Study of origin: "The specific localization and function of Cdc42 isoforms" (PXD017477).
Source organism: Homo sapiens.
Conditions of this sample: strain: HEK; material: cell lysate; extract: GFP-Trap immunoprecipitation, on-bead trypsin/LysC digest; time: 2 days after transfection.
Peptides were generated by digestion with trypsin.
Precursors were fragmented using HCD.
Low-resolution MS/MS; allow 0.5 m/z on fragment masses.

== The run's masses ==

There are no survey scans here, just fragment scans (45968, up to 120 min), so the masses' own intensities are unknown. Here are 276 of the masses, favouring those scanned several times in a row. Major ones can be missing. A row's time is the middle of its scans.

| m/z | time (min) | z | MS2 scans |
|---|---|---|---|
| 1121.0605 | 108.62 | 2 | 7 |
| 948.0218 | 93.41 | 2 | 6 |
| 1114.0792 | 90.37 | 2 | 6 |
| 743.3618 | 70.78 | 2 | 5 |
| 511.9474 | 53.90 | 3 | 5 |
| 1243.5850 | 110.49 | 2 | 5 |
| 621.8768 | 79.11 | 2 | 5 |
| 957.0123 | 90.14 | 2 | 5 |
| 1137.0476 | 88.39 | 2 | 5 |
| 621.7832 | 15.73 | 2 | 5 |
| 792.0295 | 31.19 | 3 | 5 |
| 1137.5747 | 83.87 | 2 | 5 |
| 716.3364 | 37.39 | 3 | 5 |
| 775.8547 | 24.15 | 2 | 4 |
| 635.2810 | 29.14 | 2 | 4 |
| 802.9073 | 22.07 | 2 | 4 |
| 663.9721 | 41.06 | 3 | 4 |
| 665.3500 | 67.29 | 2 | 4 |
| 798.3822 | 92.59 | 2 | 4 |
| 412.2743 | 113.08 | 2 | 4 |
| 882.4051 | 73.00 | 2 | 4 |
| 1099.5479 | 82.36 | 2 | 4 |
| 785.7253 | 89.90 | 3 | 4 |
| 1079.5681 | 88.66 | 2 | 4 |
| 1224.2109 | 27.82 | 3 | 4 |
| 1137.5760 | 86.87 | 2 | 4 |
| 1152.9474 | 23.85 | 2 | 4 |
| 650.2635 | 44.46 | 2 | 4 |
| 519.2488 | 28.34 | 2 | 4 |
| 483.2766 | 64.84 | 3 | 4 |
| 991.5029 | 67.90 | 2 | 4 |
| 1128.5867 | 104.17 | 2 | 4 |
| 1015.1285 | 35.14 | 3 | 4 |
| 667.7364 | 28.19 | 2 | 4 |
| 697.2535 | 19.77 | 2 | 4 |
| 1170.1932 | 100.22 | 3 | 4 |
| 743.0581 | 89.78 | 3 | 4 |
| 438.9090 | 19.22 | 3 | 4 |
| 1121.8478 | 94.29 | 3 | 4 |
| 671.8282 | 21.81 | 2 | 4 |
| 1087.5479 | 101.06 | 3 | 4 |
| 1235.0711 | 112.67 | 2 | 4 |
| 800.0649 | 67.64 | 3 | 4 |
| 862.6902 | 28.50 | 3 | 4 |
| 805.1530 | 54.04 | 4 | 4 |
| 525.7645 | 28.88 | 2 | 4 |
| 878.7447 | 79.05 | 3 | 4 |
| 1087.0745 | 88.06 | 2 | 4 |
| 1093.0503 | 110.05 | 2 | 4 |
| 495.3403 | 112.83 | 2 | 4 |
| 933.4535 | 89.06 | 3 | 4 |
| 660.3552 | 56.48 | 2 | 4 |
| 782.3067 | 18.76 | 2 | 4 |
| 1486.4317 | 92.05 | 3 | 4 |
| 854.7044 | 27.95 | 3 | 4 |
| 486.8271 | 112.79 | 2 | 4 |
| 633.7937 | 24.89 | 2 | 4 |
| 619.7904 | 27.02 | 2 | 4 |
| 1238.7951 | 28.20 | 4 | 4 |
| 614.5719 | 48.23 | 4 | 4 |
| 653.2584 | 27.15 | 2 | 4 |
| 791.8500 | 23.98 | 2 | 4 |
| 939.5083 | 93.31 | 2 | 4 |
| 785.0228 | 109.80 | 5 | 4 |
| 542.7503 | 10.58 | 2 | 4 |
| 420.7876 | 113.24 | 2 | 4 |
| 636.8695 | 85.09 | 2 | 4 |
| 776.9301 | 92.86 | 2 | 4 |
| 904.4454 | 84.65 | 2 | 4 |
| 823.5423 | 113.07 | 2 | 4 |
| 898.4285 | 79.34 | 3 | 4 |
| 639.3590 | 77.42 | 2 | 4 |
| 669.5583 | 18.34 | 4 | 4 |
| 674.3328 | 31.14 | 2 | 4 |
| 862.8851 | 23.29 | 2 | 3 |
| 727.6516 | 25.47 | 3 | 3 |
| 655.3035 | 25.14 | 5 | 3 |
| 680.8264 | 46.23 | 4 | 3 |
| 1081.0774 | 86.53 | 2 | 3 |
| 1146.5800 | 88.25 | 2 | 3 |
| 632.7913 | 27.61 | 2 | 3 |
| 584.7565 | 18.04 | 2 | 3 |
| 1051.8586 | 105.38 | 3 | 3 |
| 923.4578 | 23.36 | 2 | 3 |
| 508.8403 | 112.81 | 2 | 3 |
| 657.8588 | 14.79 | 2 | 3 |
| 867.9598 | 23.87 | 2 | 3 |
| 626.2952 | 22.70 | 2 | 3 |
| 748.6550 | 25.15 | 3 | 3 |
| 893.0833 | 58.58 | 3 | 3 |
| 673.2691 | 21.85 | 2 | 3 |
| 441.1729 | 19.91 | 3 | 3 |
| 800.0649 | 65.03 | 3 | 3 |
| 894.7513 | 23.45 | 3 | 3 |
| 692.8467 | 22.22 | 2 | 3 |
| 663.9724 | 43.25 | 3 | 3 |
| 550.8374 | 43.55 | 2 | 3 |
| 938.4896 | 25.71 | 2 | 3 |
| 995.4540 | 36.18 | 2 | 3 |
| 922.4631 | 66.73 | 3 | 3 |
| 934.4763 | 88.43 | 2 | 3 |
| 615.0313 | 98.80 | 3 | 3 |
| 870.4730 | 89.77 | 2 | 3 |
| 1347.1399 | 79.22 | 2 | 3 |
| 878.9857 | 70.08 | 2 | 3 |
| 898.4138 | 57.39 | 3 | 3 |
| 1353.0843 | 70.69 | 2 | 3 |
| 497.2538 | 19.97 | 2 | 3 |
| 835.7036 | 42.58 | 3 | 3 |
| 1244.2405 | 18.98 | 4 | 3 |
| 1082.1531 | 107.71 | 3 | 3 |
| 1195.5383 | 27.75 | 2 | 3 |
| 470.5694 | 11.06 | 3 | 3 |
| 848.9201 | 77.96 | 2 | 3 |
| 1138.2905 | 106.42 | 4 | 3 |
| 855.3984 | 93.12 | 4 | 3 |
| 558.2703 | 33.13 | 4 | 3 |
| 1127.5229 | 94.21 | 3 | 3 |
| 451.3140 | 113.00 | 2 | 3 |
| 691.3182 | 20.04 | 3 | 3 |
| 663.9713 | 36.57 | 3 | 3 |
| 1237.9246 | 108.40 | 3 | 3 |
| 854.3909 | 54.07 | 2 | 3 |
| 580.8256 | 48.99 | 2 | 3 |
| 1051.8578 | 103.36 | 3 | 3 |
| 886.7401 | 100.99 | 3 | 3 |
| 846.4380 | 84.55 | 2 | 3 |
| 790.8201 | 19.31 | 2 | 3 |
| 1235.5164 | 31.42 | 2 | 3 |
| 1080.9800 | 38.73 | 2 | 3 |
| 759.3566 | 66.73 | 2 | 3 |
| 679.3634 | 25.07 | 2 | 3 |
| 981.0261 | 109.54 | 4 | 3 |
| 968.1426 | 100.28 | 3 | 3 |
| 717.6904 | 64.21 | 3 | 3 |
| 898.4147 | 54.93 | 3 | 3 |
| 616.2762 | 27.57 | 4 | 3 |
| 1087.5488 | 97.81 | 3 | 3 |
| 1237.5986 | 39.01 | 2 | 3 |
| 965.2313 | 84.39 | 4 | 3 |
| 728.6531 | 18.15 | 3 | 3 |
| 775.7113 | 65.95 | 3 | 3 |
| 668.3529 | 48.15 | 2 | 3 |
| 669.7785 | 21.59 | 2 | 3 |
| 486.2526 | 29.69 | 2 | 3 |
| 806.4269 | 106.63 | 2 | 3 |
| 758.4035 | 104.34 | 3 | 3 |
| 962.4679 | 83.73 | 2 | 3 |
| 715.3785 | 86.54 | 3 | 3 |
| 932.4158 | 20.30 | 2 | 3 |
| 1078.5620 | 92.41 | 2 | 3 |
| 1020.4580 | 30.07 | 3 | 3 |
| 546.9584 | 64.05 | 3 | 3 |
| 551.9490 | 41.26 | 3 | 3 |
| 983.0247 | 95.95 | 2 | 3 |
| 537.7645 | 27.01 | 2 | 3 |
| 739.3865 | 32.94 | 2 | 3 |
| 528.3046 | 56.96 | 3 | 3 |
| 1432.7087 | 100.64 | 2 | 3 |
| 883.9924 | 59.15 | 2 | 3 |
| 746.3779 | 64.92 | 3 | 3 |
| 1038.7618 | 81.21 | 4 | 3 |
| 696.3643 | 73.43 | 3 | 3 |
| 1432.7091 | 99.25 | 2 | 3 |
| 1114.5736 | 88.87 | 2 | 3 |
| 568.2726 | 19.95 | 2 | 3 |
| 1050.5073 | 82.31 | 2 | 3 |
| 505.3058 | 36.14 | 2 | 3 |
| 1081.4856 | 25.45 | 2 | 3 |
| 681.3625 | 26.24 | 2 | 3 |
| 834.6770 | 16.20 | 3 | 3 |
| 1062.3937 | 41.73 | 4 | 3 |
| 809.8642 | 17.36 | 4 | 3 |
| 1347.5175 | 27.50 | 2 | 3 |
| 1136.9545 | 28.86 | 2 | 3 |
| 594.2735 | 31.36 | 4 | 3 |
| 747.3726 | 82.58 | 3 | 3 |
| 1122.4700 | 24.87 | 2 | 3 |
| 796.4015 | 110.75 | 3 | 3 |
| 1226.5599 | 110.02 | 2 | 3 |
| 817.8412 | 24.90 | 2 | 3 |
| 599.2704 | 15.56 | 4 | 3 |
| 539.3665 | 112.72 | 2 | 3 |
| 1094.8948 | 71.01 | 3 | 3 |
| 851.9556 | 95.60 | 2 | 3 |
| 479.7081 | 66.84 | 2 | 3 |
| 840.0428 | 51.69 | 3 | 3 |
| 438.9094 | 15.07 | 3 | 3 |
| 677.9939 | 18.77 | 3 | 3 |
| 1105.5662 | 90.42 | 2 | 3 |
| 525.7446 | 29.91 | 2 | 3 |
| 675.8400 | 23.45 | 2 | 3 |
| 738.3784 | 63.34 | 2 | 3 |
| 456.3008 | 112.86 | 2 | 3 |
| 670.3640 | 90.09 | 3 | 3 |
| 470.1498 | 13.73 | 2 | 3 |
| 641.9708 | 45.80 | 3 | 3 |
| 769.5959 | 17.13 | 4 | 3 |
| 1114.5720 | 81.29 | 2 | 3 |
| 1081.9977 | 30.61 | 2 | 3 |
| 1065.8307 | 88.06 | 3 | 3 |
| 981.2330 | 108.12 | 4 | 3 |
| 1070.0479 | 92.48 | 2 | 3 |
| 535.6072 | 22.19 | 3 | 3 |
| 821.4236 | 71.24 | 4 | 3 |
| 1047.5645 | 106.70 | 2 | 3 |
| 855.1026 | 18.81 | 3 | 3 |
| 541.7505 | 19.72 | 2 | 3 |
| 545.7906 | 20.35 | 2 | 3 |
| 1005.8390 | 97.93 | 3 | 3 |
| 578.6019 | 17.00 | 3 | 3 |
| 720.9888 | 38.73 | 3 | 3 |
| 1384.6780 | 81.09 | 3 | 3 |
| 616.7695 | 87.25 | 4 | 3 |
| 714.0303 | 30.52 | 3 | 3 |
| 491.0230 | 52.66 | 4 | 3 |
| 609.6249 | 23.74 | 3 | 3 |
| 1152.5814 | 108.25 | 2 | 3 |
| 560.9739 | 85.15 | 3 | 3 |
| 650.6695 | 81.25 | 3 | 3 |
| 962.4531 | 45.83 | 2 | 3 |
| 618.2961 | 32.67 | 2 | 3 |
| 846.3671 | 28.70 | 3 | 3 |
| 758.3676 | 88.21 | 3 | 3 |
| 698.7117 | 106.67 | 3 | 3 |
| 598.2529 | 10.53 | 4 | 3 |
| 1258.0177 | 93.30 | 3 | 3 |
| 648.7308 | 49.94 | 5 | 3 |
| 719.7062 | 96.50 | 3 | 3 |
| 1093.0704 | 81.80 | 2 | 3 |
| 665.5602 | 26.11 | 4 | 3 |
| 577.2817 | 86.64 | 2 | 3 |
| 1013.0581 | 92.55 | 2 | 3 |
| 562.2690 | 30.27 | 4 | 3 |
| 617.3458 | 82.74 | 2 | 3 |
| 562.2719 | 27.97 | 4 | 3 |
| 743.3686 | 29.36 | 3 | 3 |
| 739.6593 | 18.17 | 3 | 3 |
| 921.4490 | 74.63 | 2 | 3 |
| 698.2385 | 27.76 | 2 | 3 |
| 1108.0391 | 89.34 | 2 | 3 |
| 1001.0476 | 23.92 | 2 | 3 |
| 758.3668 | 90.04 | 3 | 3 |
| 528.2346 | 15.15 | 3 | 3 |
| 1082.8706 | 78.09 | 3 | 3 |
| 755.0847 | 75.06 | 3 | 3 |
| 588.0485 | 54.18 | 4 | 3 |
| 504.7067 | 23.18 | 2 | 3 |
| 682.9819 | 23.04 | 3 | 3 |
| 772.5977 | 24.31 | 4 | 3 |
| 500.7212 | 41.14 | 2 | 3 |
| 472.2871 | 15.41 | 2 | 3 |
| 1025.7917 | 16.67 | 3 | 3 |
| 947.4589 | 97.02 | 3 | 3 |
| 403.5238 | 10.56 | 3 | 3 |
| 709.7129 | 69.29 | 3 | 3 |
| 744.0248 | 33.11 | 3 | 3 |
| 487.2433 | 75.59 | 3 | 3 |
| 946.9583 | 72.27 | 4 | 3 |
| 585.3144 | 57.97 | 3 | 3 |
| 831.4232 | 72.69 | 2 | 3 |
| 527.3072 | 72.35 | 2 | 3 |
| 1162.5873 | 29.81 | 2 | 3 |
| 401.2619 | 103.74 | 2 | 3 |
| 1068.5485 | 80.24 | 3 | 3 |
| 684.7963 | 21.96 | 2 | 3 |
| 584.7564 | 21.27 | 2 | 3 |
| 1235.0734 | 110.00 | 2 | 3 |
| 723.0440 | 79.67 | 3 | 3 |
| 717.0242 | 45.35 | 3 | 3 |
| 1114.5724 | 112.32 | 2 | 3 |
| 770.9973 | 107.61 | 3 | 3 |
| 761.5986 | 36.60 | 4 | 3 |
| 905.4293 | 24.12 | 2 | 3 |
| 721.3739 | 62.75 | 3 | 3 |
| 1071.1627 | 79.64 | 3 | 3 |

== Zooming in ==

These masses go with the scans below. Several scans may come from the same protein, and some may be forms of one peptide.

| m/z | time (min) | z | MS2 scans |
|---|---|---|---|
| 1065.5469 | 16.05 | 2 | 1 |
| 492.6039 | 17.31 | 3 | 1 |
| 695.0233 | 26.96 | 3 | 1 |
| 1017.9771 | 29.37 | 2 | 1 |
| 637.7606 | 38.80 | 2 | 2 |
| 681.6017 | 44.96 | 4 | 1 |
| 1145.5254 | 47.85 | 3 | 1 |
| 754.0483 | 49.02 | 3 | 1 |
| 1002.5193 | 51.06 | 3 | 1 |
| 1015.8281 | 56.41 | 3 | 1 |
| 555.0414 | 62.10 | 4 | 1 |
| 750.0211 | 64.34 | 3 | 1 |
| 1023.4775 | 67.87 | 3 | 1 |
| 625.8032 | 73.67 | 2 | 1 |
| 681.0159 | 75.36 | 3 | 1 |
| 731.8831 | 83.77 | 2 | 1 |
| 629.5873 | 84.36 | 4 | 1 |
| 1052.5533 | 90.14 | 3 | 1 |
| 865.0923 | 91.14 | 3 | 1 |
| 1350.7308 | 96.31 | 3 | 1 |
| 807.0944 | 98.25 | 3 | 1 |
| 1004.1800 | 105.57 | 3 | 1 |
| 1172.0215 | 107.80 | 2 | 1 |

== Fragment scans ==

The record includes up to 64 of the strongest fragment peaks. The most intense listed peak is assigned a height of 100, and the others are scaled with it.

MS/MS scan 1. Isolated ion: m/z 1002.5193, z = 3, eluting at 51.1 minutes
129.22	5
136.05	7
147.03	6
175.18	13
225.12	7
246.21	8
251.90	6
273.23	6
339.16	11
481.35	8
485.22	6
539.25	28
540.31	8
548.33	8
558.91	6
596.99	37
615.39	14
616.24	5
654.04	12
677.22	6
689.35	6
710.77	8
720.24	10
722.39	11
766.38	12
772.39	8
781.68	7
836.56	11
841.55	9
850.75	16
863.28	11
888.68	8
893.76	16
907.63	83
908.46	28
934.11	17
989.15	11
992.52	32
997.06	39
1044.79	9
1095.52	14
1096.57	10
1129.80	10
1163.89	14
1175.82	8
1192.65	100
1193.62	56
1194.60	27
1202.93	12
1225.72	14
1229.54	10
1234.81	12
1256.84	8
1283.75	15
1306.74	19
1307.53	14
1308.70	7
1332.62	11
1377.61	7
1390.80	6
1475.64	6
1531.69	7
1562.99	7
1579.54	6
Possible sequences: {"VSAGR(+28.03)GSISSGLEFVSHNPPSEAATPPVAR": "very low, 30%", "anything else": "medium, 70%"}
Protein: Ataxin-2 (ATXN2, Q99700), if the peptide is right
Explained peaks: {"y1": 175.18, "y2": 246.21, "y5": 539.25, "y11": 1095.52, "y11^2": 548.33, "y12": 1192.65, "y12^2": 596.99, "y13": 1306.74, "y13^2": 654.04, "y15^2": 766.38, "y25^3": 836.56, "b13": 1229.54, "b14^2": 689.35, "b16": 1562.99, "b17^2": 850.75, "b18^2": 907.63, "b5-18": 481.35, "b17-18^2": 841.55, "b13^2 or a7": 615.39, "y5 M+1": 540.31, "y11 M+1": 1096.57, "y12 M+1": 1193.62}

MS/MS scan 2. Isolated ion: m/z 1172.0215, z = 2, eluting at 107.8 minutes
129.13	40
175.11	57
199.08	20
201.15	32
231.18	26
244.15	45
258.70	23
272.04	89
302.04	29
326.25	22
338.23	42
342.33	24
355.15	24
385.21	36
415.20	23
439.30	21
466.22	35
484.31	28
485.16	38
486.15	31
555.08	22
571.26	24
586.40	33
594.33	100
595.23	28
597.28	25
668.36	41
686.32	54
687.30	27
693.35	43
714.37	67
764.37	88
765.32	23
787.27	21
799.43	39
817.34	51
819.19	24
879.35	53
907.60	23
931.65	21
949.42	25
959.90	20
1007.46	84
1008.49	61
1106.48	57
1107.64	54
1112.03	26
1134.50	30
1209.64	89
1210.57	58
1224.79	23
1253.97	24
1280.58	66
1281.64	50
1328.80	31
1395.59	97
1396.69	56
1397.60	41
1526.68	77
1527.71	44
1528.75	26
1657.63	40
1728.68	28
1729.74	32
Possible sequences: {"DGVLTEAMMDACVQDAVQQYR": "fairly high, 90%"}
Protein: ATPase family AAA domain-containing protein 3B (ATAD3B, Q5T9A4)
Explained peaks: {"y1": 175.11, "y2": 338.23, "y3": 466.22, "y4": 594.33, "y5": 693.35, "y6": 764.37, "y7": 879.35, "y8": 1007.46, "y9": 1106.48, "y10": 1209.64, "y11": 1280.58, "y12": 1395.59, "y13": 1526.68, "y14": 1657.63, "y15": 1728.68, "b3": 272.04, "b4": 385.21, "b7": 686.32, "b8": 817.34, "b11": 1134.50, "b6-18": 597.28, "b7-18": 668.36, "b8-18": 799.43, "a3": 244.15, "y4 M+1": 595.23, "b7 M+1": 687.30, "y6 M+1": 765.32, "y8 M+1": 1008.49, "y10 M+1": 1210.57, "y11 M+1": 1281.64, "y12 M+1": 1396.69, "y13 M+1": 1527.71, "y15 M+1": 1729.74}

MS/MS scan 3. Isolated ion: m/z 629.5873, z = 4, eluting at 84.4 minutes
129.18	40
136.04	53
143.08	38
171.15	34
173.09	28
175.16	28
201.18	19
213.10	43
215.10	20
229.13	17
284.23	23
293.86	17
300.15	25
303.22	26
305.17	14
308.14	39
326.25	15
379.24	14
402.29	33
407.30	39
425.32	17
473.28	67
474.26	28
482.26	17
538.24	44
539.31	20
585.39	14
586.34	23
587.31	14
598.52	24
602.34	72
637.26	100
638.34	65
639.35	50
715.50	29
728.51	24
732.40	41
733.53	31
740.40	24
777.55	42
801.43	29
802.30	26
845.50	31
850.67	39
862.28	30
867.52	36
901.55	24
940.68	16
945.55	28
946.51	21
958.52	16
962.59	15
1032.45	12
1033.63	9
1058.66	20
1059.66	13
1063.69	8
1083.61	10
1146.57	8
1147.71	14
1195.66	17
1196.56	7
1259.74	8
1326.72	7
Possible sequences: {"GLHVMVPDIVQMHIETLEAVQR": "high, 99%"}
Protein: Myotubularin-related protein 5 (SBF1, O95248)
Explained peaks: {"y1": 175.16, "y2": 303.22, "y3": 402.29, "y4": 473.28, "y5": 602.34, "y6": 715.50, "y8": 945.55, "y9": 1058.66, "y10": 1195.66, "y10^2": 598.52, "y11": 1326.72, "y13^2": 777.55, "b2": 171.15, "b3": 308.14, "b4": 407.30, "b5": 538.24, "b6": 637.26, "b8^2": 425.32, "b9": 962.59, "b15^2": 850.67, "y5-17": 585.39, "b11-18^2": 586.34, "a2": 143.08, "a4": 379.24, "y4 M+1": 474.26, "b5 M+1": 539.31, "y8 M+1": 946.51, "y9 M+1": 1059.66, "y10 M+1": 1196.56}

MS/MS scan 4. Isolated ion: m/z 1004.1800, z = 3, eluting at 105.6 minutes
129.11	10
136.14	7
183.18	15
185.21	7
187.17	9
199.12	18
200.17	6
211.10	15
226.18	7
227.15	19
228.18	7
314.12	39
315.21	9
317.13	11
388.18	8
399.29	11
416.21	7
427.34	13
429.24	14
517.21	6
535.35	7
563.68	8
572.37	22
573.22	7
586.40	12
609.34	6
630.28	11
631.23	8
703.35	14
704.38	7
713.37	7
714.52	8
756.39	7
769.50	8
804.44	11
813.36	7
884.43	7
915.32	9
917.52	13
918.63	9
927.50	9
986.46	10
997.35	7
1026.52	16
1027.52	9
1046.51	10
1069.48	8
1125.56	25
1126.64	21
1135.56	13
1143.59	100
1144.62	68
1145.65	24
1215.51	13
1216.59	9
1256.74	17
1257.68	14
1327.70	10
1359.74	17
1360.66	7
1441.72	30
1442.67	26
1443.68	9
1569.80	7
Possible sequences: {"LLPDHTYSVVSGGDPLCIPELTWEQLK": "fairly high, 90%"}
Protein: Presequence protease, mitochondrial (PITRM1, Q5JRX3)
Explained peaks: {"y3": 388.18, "y4": 517.21, "y5": 703.35, "y6": 804.44, "y7": 917.52, "y8": 1046.51, "y9": 1143.59, "y9^2": 572.37, "y10": 1256.74, "y11": 1359.74, "y13": 1569.80, "b2": 227.15, "b8": 927.50, "b9": 1026.52, "b10": 1125.56, "b14": 1441.72, "y1-18": 129.11, "a2": 199.12, "imm(Y)": 136.14, "y5 M+1": 704.38, "y7 M+1": 918.63, "b9 M+1": 1027.52, "b10 M+1": 1126.64, "y9 M+1": 1144.62, "y10 M+1": 1257.68, "y11 M+1": 1360.66, "b14 M+1": 1442.67}

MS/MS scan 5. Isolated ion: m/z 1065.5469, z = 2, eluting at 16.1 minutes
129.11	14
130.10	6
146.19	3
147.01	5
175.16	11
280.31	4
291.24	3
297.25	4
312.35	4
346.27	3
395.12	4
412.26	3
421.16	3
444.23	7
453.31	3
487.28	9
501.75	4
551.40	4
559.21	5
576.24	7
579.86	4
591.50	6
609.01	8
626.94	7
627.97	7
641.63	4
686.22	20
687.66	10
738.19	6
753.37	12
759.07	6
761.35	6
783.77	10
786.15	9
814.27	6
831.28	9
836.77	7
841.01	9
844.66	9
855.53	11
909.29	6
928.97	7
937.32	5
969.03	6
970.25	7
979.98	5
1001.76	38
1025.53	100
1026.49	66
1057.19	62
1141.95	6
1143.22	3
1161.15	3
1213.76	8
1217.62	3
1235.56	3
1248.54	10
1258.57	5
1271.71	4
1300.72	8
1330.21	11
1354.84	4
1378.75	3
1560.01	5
Possible sequences: none found

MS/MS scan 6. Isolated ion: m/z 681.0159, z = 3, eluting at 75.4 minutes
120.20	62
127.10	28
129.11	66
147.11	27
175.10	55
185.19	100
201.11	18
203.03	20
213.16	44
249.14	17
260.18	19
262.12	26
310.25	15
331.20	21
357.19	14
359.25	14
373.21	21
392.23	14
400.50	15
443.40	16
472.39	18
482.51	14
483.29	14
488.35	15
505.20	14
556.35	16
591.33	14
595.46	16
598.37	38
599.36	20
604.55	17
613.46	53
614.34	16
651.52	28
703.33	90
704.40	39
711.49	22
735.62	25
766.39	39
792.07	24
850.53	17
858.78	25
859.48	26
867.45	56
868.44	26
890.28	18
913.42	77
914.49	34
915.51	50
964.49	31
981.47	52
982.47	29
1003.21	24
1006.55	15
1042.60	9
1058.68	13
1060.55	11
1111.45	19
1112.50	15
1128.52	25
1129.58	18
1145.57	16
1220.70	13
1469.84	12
Possible sequences: {"AMLKDSGPLFNTDYDILK": "high, 99%"}
Protein: DNA polymerase delta subunit 3 (POLD3, Q15054)
Explained peaks: {"y1": 147.11, "y2": 260.18, "y3": 373.21, "y4": 488.35, "y6": 766.39, "y7": 867.45, "y8": 981.47, "y9": 1128.52, "b2": 203.03, "b7": 703.33, "b9": 913.42, "b10": 1060.55, "y1-18": 129.11, "y8-17": 964.49, "a2": 175.10, "imm(F)": 120.20, "b7 M+1": 704.40, "y7 M+1": 868.44, "b9 M+1": 914.49, "y8 M+1": 982.47, "y9 M+1": 1129.58}

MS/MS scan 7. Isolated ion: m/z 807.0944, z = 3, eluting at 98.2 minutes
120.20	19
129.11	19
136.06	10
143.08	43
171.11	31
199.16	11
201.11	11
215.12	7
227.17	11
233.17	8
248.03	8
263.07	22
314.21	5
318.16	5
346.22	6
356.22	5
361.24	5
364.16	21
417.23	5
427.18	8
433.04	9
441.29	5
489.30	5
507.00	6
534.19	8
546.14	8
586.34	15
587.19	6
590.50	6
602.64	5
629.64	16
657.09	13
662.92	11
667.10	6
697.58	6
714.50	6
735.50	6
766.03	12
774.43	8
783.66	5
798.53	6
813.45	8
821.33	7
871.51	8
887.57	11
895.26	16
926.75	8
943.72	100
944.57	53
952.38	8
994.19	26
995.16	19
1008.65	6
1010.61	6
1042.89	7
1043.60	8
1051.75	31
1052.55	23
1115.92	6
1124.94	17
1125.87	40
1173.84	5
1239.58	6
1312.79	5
Possible sequences: {"AVFDTPEEAFGVLRPVCVQLTK": "fairly high, 90%"}
Protein: TELO2-interacting protein 1 homolog (TTI1, O43156)
Explained peaks: {"y2": 248.03, "y3": 361.24, "y4": 489.30, "y6^2": 346.22, "y8": 887.57, "y9": 1043.60, "y12": 1312.79, "y12^2": 657.09, "y14^2": 766.03, "y16^2": 895.26, "y17^2": 943.72, "y17^3": 629.64, "y18^2": 994.19, "y19^2": 1051.75, "y20^2": 1124.94, "y21^3": 783.66, "b2": 171.11, "b3": 318.16, "b4": 433.04, "b5": 534.19, "y1-18": 129.11, "b8-18": 871.51, "a2": 143.08, "imm(F)": 120.20}

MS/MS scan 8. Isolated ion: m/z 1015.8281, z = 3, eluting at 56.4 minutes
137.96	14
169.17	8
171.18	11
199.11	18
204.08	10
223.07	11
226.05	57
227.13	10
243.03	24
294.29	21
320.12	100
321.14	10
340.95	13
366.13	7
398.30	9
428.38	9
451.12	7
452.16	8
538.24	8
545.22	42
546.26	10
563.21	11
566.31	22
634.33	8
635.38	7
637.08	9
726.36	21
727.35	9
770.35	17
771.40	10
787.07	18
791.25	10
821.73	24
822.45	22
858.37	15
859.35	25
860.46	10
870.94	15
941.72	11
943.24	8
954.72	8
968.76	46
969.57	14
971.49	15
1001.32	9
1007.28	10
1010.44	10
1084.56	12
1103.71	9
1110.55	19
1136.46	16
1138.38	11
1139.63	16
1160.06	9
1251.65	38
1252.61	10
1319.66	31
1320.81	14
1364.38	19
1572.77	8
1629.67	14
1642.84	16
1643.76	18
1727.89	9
Possible sequences: {"TPAQLAGHMQTHLGGAAPPVPGDAPQPQPTC": "fairly high, 90%"}
Protein: Isoform 2 of Myc-associated zinc finger protein (MAZ, P56270-2)
Explained peaks: {"y2": 223.07, "y3": 320.12, "y5": 545.22, "y7": 770.35, "y11": 1110.55, "b2": 199.11, "b4": 398.30, "b11": 1136.46, "b17": 1642.84, "b20^2": 968.76, "b24^2": 1138.38, "a2": 171.18, "y5 M+1": 546.26, "y7 M+1": 771.40, "b17 M+1": 1643.76}

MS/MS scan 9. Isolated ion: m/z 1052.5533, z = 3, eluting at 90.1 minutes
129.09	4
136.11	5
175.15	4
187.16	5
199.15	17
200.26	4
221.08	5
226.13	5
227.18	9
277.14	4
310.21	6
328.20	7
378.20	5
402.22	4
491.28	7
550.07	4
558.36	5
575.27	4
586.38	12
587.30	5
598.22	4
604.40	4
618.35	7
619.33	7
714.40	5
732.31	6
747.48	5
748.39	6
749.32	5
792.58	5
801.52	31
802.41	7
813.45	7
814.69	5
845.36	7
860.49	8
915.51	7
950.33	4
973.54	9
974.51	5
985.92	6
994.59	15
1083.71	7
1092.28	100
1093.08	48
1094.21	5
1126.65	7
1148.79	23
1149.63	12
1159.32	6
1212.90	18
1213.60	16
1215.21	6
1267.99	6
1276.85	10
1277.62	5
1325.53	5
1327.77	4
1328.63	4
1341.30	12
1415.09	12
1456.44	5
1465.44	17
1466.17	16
Possible sequences: {"IITFEQQLPVSANLPPGYLNLNDAESRR": "fairly high, 90%"}
Protein: Dedicator of cytokinesis protein 11 (DOCK11, Q5JSL3)
Explained peaks: {"y1": 175.15, "y5": 618.35, "y14^2": 801.52, "y20^2": 1092.28, "y21^2": 1148.79, "y22^2": 1212.90, "y23^2": 1276.85, "y24^2": 1341.30, "y25^2": 1415.09, "y26^2": 1465.44, "b2": 227.18, "b3": 328.20, "b5": 604.40, "b6": 732.31, "b7": 860.49, "b8": 973.54, "b12": 1327.77, "b5-18": 586.38, "b6-18": 714.40, "a2": 199.15, "imm(Y)": 136.11, "b5-18 M+1": 587.30, "b8 M+1": 974.51}

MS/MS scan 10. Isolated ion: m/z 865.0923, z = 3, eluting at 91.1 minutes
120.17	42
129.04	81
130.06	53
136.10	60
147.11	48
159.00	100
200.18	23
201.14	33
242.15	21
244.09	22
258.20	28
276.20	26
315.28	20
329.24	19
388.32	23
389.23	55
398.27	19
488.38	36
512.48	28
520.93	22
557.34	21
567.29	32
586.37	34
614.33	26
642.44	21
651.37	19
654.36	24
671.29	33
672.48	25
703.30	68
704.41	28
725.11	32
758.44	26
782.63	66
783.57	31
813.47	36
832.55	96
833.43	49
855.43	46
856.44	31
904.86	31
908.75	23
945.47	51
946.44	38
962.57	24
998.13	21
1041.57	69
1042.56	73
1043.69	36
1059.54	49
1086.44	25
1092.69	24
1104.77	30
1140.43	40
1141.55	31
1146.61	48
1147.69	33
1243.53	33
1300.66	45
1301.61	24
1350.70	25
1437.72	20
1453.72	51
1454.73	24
Possible sequences: {"KAEGDLGPSWVCGFSNLESQVLEK": "fairly high, 90%"}
Protein: Tubulin-specific chaperone C (TBCC, Q15814)
Explained peaks: {"y1": 147.11, "y2": 276.20, "y3": 389.23, "y4": 488.38, "y6": 703.30, "y7": 832.55, "y8": 945.47, "y9": 1059.54, "y10": 1146.61, "y12": 1350.70, "y13": 1453.72, "y20^2": 1104.77, "b2": 200.18, "b3": 329.24, "b6": 614.33, "b7": 671.29, "b9": 855.43, "b10": 1041.57, "b11": 1140.43, "b12": 1243.53, "b13": 1300.66, "y1-18": 129.04, "y2-18": 258.20, "b7-17": 654.36, "imm(F)": 120.17, "imm(W)": 159.00, "y6 M+1": 704.41, "y7 M+1": 833.43, "b9 M+1": 856.44, "y8 M+1": 946.44, "b11 M+1": 1141.55, "y10 M+1": 1147.69, "b13 M+1": 1301.61, "y13 M+1": 1454.73}

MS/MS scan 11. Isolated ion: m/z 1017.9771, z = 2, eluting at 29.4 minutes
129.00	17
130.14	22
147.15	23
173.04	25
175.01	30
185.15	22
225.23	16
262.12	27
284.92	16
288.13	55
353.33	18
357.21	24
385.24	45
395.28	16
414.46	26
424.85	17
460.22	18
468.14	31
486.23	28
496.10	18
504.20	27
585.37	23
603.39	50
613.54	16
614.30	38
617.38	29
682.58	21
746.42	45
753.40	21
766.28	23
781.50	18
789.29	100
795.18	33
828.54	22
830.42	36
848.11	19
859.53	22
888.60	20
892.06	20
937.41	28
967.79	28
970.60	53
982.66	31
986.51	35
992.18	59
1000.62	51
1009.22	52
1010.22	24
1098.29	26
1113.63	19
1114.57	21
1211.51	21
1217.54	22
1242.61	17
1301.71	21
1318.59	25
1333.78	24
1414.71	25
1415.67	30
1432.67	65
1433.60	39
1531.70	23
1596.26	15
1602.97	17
Possible sequences: {"TADSEVNTDQDIEKNLDK": "high, 99%"}
Protein: RING finger protein 214 (RNF214, Q8ND24)
Explained peaks: {"y1": 147.15, "y2": 262.12, "y5": 617.38, "y6": 746.42, "y7": 859.53, "y10": 1217.54, "y11": 1318.59, "y12": 1432.67, "y13": 1531.70, "b2": 173.04, "b3": 288.13, "b5": 504.20, "b6": 603.39, "y1-17": 130.14, "y11-17": 1301.71, "y12-18": 1414.71, "y12-17": 1415.67, "b5-18": 486.23, "b6-18": 585.37, "y3-18 or b4-18": 357.21, "prec-18^2": 1009.22, "y12 M+1": 1433.60}

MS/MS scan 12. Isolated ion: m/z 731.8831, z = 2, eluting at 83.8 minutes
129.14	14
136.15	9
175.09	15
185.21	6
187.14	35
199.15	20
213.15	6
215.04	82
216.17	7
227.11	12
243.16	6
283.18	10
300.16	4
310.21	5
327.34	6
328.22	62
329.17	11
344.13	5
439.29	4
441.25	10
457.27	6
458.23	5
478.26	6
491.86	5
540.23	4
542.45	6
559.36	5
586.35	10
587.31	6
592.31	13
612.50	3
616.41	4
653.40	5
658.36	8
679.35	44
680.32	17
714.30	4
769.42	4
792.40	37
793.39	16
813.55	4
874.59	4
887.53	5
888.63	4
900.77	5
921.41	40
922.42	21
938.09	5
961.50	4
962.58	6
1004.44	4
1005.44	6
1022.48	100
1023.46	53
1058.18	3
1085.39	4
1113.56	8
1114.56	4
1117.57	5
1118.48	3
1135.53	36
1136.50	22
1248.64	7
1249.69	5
Possible sequences: {"DVLLTELSNCTVR": "fairly high, 90%"}
Protein: Tubulin-specific chaperone C (TBCC, Q15814)
Explained peaks: {"y1": 175.09, "y4": 478.26, "y5": 592.31, "y6": 679.35, "y7": 792.40, "y8": 921.41, "y9": 1022.48, "y10": 1135.53, "y11": 1248.64, "b2": 215.04, "b3": 328.22, "b4": 441.25, "y9-18": 1004.44, "y9-17": 1005.44, "y10-18": 1117.57, "b3-18": 310.21, "b6-18": 653.40, "a2": 187.14, "a3": 300.16, "y6 M+1": 680.32, "y7 M+1": 793.39, "y8 M+1": 922.42, "y9 M+1": 1023.46, "y10 M+1": 1136.50, "y11 M+1": 1249.69}

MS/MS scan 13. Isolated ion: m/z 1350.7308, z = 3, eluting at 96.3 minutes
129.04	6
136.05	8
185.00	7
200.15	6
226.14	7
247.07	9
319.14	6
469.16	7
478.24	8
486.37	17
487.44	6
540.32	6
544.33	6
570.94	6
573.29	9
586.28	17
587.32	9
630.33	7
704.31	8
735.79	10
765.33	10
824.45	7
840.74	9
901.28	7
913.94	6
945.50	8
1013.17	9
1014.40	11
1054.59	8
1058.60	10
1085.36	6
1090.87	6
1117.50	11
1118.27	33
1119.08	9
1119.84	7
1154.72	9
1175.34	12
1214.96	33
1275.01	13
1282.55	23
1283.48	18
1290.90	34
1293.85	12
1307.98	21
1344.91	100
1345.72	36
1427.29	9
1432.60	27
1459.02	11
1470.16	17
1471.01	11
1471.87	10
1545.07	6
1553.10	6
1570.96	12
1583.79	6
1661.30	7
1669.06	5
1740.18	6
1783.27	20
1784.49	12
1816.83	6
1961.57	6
Possible sequences: {"KDGNASGTTLLEALDCILPPTRPTDKPLRLPLQDVYK picked at isotope +1": "very low, 35%", "anything else": "medium, 65%"}
Protein: Elongation factor 1-alpha 1 (EEF1A1, P68104) (or a close relative), if the peptide is right
Explained peaks: {"y6": 765.33, "y12": 1470.16, "y12^2": 735.79, "y15": 1783.27, "y22^2": 1282.55, "y27^2": 1553.10, "y36^3": 1307.98, "b5": 486.37, "b6": 573.29, "b7": 630.33, "b10": 945.50, "b11": 1058.60, "b25^2": 1290.90, "y14-17": 1669.06, "b2-18": 226.14, "a15": 1459.02, "imm(Y)": 136.05, "b5 M+1": 487.44, "y12 M+1": 1471.01}

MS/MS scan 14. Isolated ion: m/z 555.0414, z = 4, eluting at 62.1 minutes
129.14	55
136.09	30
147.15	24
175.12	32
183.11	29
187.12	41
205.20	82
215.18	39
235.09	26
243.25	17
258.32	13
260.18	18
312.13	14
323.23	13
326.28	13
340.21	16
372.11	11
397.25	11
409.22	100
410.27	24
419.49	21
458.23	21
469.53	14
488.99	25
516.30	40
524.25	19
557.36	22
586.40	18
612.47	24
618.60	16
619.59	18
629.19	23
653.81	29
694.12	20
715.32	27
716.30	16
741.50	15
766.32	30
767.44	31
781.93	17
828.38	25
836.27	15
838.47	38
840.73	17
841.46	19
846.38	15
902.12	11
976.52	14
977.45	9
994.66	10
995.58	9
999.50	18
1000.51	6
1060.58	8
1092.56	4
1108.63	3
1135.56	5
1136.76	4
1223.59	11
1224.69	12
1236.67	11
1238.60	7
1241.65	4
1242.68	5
Possible sequences: {"ELTALLHHYYPIEIDPHR": "high, 99%"}
Protein: 7-methylguanosine phosphate-specific 5'-nucleotidase (NT5C3B, Q969T7)
Explained peaks: {"y1": 175.12, "y2": 312.13, "y3": 409.22, "y3^2": 205.20, "y4": 524.25, "y6": 766.32, "y8": 976.52, "y8^2": 488.99, "y14^2": 902.12, "b2": 243.25, "b8^2": 458.23, "b10": 1241.65, "b4-18": 397.25, "b9-18": 1060.58, "b10-18": 1223.59, "b10-18^2": 612.47, "b13-18^2": 781.93, "b14-18^2": 838.47, "a2": 215.18, "imm(Y)": 136.09, "y3 M+1": 410.27, "y8 M+1": 977.45}

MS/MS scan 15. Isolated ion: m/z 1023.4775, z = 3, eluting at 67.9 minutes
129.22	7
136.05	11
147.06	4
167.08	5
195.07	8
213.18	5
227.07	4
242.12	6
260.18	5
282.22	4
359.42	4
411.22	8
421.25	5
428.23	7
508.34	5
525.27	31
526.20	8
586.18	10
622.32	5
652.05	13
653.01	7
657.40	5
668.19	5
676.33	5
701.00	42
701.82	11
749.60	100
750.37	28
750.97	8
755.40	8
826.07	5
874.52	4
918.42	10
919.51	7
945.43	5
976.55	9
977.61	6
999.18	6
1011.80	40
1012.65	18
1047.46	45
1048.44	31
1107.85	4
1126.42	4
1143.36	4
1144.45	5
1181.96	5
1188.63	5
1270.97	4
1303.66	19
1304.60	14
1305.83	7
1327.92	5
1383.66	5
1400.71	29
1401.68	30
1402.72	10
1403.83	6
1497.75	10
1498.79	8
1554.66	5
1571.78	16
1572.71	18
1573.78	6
Possible sequences: {"KNDFYSYEPPSENPPPETGESVCLQLK": "fairly high, 90%"}
Protein: Programmed cell death protein 2 (PDCD2, Q16342)
Explained peaks: {"y1": 147.06, "y2": 260.18, "y9": 976.55, "y12": 1303.66, "y13": 1400.71, "y13^2": 701.00, "y14": 1497.75, "y14^2": 749.60, "y19^2": 1011.80, "b5": 668.19, "b6": 755.40, "b7": 918.42, "b8": 1047.46, "b9": 1144.45, "b13": 1571.78, "y1-18": 129.22, "y11-18": 1188.63, "y13-17": 1383.66, "b9-18": 1126.42, "b13-17": 1554.66, "b15-18^2": 874.52, "imm(Y)": 136.05, "y9 M+1": 977.61, "b8 M+1": 1048.44, "y12 M+1": 1304.60, "y13 M+1": 1401.68, "y14 M+1": 1498.79, "b13 M+1": 1572.71}

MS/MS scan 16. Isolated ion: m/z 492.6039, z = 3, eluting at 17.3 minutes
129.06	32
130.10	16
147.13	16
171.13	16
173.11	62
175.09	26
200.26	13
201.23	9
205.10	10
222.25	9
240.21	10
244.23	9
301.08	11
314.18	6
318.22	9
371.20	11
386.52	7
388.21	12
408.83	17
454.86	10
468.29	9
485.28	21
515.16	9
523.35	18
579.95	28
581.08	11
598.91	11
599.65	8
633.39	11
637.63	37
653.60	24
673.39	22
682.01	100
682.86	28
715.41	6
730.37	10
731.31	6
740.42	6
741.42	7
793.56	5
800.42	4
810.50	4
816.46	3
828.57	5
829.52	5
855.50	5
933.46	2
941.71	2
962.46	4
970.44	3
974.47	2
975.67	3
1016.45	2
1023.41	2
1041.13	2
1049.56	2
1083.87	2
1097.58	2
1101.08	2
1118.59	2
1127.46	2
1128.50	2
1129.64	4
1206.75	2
Possible sequences: {"IGFLNDKVEERR": "high, 99%"}
Protein: 7-methylguanosine phosphate-specific 5'-nucleotidase (NT5C3B, Q969T7)
Explained peaks: {"y1": 175.09, "y6": 816.46, "y6^2": 408.83, "y8^2": 523.35, "y9^2": 579.95, "y10^2": 653.60, "y11^2": 682.01, "b2": 171.13, "b3": 318.22, "b9": 1016.45, "y2-17": 314.18}

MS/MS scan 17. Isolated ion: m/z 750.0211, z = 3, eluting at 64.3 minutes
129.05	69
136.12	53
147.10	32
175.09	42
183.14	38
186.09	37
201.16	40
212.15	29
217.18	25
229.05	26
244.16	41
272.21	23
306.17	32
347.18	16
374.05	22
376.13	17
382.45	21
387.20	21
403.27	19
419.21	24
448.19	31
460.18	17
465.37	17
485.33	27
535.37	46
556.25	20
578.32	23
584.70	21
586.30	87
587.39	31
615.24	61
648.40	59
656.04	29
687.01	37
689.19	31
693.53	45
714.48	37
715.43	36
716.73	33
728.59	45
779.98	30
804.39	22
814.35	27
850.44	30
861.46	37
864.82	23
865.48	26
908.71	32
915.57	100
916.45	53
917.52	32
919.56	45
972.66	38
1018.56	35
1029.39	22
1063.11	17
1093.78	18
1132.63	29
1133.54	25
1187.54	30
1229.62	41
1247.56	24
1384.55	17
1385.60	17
Possible sequences: {"ACMLTTATAHDGDVNVISWSR": "fairly high, 90%"}
Protein: Glutamate-rich WD repeat-containing protein 1 (GRWD1, Q9BQ67)
Explained peaks: {"y3": 448.19, "y4": 535.37, "y5": 648.40, "y7": 861.46, "y10": 1132.63, "y11": 1247.56, "y12": 1384.55, "y13^2": 728.59, "y15^2": 814.35, "y16^2": 864.82, "y17^2": 915.57, "b3": 306.17, "b4": 419.21, "b12-18^2": 578.32, "a2": 147.10, "b2 or y1": 175.09, "y10 M+1": 1133.54, "y12 M+1": 1385.60}

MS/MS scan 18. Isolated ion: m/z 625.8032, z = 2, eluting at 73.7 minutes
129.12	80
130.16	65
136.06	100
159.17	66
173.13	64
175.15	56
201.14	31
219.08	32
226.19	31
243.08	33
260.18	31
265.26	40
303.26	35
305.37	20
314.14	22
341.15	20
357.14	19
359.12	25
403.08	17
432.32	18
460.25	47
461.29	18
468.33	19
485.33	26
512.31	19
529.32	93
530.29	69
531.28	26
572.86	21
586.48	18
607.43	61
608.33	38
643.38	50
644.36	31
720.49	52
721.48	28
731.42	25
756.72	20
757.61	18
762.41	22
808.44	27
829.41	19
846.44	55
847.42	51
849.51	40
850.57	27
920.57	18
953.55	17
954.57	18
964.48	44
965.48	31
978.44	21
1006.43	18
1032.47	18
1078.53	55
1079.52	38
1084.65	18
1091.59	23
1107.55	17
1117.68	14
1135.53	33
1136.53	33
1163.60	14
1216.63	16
Possible sequences: {"DERWGFCPIK": "fairly high, 90%"}
Protein: C-type mannose receptor 2 (MRC2, Q9UBG0)
Explained peaks: {"y2": 260.18, "y3": 357.14, "y4": 460.25, "y5": 607.43, "y8": 1006.43, "y9": 1135.53, "y1-18": 129.12, "imm(W)": 159.17, "y4 M+1": 461.29}

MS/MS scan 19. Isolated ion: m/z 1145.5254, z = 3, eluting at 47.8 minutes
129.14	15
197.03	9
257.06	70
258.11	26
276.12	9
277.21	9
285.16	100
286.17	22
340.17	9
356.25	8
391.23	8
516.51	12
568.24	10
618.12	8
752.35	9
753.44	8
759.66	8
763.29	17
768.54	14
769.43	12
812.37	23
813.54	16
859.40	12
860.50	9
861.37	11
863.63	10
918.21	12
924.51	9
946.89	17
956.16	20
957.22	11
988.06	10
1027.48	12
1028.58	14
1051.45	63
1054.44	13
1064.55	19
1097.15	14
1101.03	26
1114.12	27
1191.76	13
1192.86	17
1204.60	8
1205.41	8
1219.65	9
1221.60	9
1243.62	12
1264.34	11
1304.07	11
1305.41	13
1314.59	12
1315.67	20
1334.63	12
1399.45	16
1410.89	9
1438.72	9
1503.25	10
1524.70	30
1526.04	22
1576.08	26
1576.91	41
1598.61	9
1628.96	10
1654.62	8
Possible sequences: {"HFPEAGIHYPDSTTGDGKPLATDYNGNCSLEK": "fairly high, 90%"}
Protein: NADH dehydrogenase [ubiquinone] 1 alpha subcomplex subunit 10, mitochondrial (NDUFA10, O95299)
Explained peaks: {"y2": 276.12, "y9": 1027.48, "y11": 1243.62, "y12": 1314.59, "y14": 1524.70, "y30^2": 1576.08, "b2": 285.16, "b7": 752.35, "b16^2": 863.63, "b18^2": 956.16, "b23^2": 1204.60, "y1-18": 129.14, "a2": 257.06, "b18-18^2 or b27-18^3": 946.89}

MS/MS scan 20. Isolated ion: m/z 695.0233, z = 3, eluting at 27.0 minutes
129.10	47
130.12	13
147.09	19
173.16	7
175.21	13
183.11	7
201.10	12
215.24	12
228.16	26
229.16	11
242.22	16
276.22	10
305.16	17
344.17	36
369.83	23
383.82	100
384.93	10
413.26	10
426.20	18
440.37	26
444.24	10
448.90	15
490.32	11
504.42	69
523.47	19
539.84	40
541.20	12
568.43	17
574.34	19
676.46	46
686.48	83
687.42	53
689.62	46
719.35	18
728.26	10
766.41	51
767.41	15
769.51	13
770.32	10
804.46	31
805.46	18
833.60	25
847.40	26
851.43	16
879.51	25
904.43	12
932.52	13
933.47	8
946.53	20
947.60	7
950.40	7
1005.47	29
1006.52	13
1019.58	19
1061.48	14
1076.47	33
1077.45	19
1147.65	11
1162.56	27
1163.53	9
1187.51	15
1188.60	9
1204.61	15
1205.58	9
Possible sequences: {"MREIVHIQAGQCGNQIGTK": "fairly high, 90%"}
Protein: Tubulin beta-6 chain (TUBB6, Q9BUF5)
Explained peaks: {"y1": 147.09, "y3": 305.16, "y10": 1005.47, "y11": 1076.47, "y12": 1204.61, "y14^2": 728.26, "b6": 766.41, "b6^2": 383.82, "b7": 879.51, "b7^2": 440.37, "b8^2": 504.42, "b9^2": 539.84, "b10^2": 568.43, "b14^2": 769.51, "b15^2": 833.60, "y1-18": 129.10, "y12-17": 1187.51, "b6 M+1": 767.41, "y10 M+1": 1006.52, "y11 M+1": 1077.45, "y12-17 M+1": 1188.60, "y12 M+1": 1205.58}

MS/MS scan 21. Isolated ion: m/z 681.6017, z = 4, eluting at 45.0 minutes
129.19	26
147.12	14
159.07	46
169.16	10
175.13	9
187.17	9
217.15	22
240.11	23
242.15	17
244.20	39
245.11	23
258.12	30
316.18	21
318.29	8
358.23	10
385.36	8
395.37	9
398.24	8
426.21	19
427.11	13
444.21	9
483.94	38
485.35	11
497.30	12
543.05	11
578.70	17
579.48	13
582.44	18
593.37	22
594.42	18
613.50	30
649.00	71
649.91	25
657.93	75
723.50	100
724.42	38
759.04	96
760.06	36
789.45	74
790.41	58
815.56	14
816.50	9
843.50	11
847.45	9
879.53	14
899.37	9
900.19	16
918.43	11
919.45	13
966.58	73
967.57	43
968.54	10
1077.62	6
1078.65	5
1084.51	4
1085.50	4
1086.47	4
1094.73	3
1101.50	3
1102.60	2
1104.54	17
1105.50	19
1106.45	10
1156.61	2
Possible sequences: {"AAHHQMNHSAASAMALQPGTLQLIPK": "fairly high, 90%"}
Protein: Muscleblind-like protein 3 (MBNL3, Q9NUK0)
Explained peaks: {"y1": 147.12, "y2": 244.20, "y9": 966.58, "y9^2": 483.94, "y10": 1094.73, "b11": 1156.61, "b11^2": 578.70, "b13^2": 657.93, "b14^2": 723.50, "b15^2": 759.04, "b17^2": 879.53, "y1-18": 129.19, "y10-17": 1077.62, "b13-18^2": 649.00, "b16^2 or y23^3": 815.56, "y18^2 or a8": 899.37, "y10-17 M+1": 1078.65}

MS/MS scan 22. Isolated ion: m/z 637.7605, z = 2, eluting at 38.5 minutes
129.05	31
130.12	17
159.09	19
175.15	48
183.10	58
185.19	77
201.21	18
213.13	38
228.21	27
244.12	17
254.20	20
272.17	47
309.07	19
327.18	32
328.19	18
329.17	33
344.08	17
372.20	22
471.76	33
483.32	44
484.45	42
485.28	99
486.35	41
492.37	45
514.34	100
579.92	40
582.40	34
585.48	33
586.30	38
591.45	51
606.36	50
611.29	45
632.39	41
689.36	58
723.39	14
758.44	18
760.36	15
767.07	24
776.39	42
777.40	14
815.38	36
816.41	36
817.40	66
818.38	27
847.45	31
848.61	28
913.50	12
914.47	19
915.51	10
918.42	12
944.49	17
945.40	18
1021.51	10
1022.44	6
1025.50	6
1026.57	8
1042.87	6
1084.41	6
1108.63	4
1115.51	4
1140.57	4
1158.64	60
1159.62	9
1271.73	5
Possible sequences: none found

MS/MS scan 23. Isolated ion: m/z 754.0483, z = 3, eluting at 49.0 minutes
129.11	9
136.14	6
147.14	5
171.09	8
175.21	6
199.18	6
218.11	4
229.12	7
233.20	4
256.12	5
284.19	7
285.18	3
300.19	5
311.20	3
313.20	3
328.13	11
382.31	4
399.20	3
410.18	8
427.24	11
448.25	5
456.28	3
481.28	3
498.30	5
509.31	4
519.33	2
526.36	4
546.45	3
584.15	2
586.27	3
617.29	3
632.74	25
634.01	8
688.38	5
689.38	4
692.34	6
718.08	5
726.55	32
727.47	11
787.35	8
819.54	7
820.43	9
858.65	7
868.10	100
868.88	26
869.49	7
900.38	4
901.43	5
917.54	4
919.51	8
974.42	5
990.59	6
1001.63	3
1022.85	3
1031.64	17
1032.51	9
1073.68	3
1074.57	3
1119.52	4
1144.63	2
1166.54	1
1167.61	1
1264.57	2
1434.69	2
Possible sequences: {"VVNGGVPWPSPCPSPSSRPPSR": "fairly high, 90%"}
Protein: Ataxin-2 (ATXN2, Q99700)
Explained peaks: {"y1": 175.21, "y4": 456.28, "y14^2": 726.55, "y15^2": 819.54, "y16^2": 868.10, "y17^2": 917.54, "y19^2": 974.42, "y20^2": 1031.64, "b2": 199.18, "b3": 313.20, "b5": 427.24, "b6": 526.36, "b5-17": 410.18, "b6-17": 509.31}

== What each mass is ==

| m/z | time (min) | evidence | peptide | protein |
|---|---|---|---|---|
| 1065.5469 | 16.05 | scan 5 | no label | - |
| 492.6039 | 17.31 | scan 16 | IGFLNDKVEERR | NT5C3B |
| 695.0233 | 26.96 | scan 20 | MREIVHIQAGQCGNQIGTK | TUBB6 |
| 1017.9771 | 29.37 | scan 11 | TADSEVNTDQDIEKNLDK | RNF214 |
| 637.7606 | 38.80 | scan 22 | no label | - |
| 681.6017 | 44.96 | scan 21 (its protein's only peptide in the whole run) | AAHHQMNHSAASAMALQPGTLQLIPK | MBNL3 (rests on one peptide) |
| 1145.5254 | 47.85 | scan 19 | HFPEAGIHYPDSTTGDGKPLATDYNGNCSLEK | NDUFA10 |
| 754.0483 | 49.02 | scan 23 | VVNGGVPWPSPCPSPSSRPPSR | ATXN2 |
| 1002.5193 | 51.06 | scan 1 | VSAGR(+28.03)GSISSGLEFVSHNPPSEAATPPVAR (only a guess) | ATXN2, if the peptide is right |
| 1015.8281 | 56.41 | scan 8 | TPAQLAGHMQTHLGGAAPPVPGDAPQPQPTC | MAZ |
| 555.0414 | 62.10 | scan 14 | ELTALLHHYYPIEIDPHR | NT5C3B |
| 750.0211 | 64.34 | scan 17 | ACMLTTATAHDGDVNVISWSR | GRWD1 |
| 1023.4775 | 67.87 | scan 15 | KNDFYSYEPPSENPPPETGESVCLQLK | PDCD2 |
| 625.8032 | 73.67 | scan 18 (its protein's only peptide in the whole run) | DERWGFCPIK | MRC2 (rests on one peptide) |
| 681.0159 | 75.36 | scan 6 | AMLKDSGPLFNTDYDILK | POLD3 |
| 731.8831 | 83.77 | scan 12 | DVLLTELSNCTVR | TBCC |
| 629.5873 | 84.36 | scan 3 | GLHVMVPDIVQMHIETLEAVQR | SBF1 |
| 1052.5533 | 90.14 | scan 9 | IITFEQQLPVSANLPPGYLNLNDAESRR | DOCK11 |
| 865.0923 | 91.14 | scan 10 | KAEGDLGPSWVCGFSNLESQVLEK | TBCC |
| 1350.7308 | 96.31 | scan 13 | KDGNASGTTLLEALDCILPPTRPTDKPLRLPLQDVYK picked at isotope +1 (only a guess) | EEF1A1 (or a close relative), if the peptide is right |
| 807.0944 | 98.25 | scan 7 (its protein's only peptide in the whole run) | AVFDTPEEAFGVLRPVCVQLTK | TTI1 (rests on one peptide) |
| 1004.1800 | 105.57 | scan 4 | LLPDHTYSVVSGGDPLCIPELTWEQLK | PITRM1 |
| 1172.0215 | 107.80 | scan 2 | DGVLTEAMMDACVQDAVQQYR | ATAD3B |

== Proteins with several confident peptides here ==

- Scans 10 and 12: 2 peptides of Tubulin-specific chaperone C (TBCC, Q15814). These scans cover residues 173-196 and 205-217 of its 346 residues.
- Scans 14 and 16: 2 peptides of 7-methylguanosine phosphate-specific 5'-nucleotidase (NT5C3B, Q969T7). These scans cover residues 76-93 and 250-261 of its 300 residues.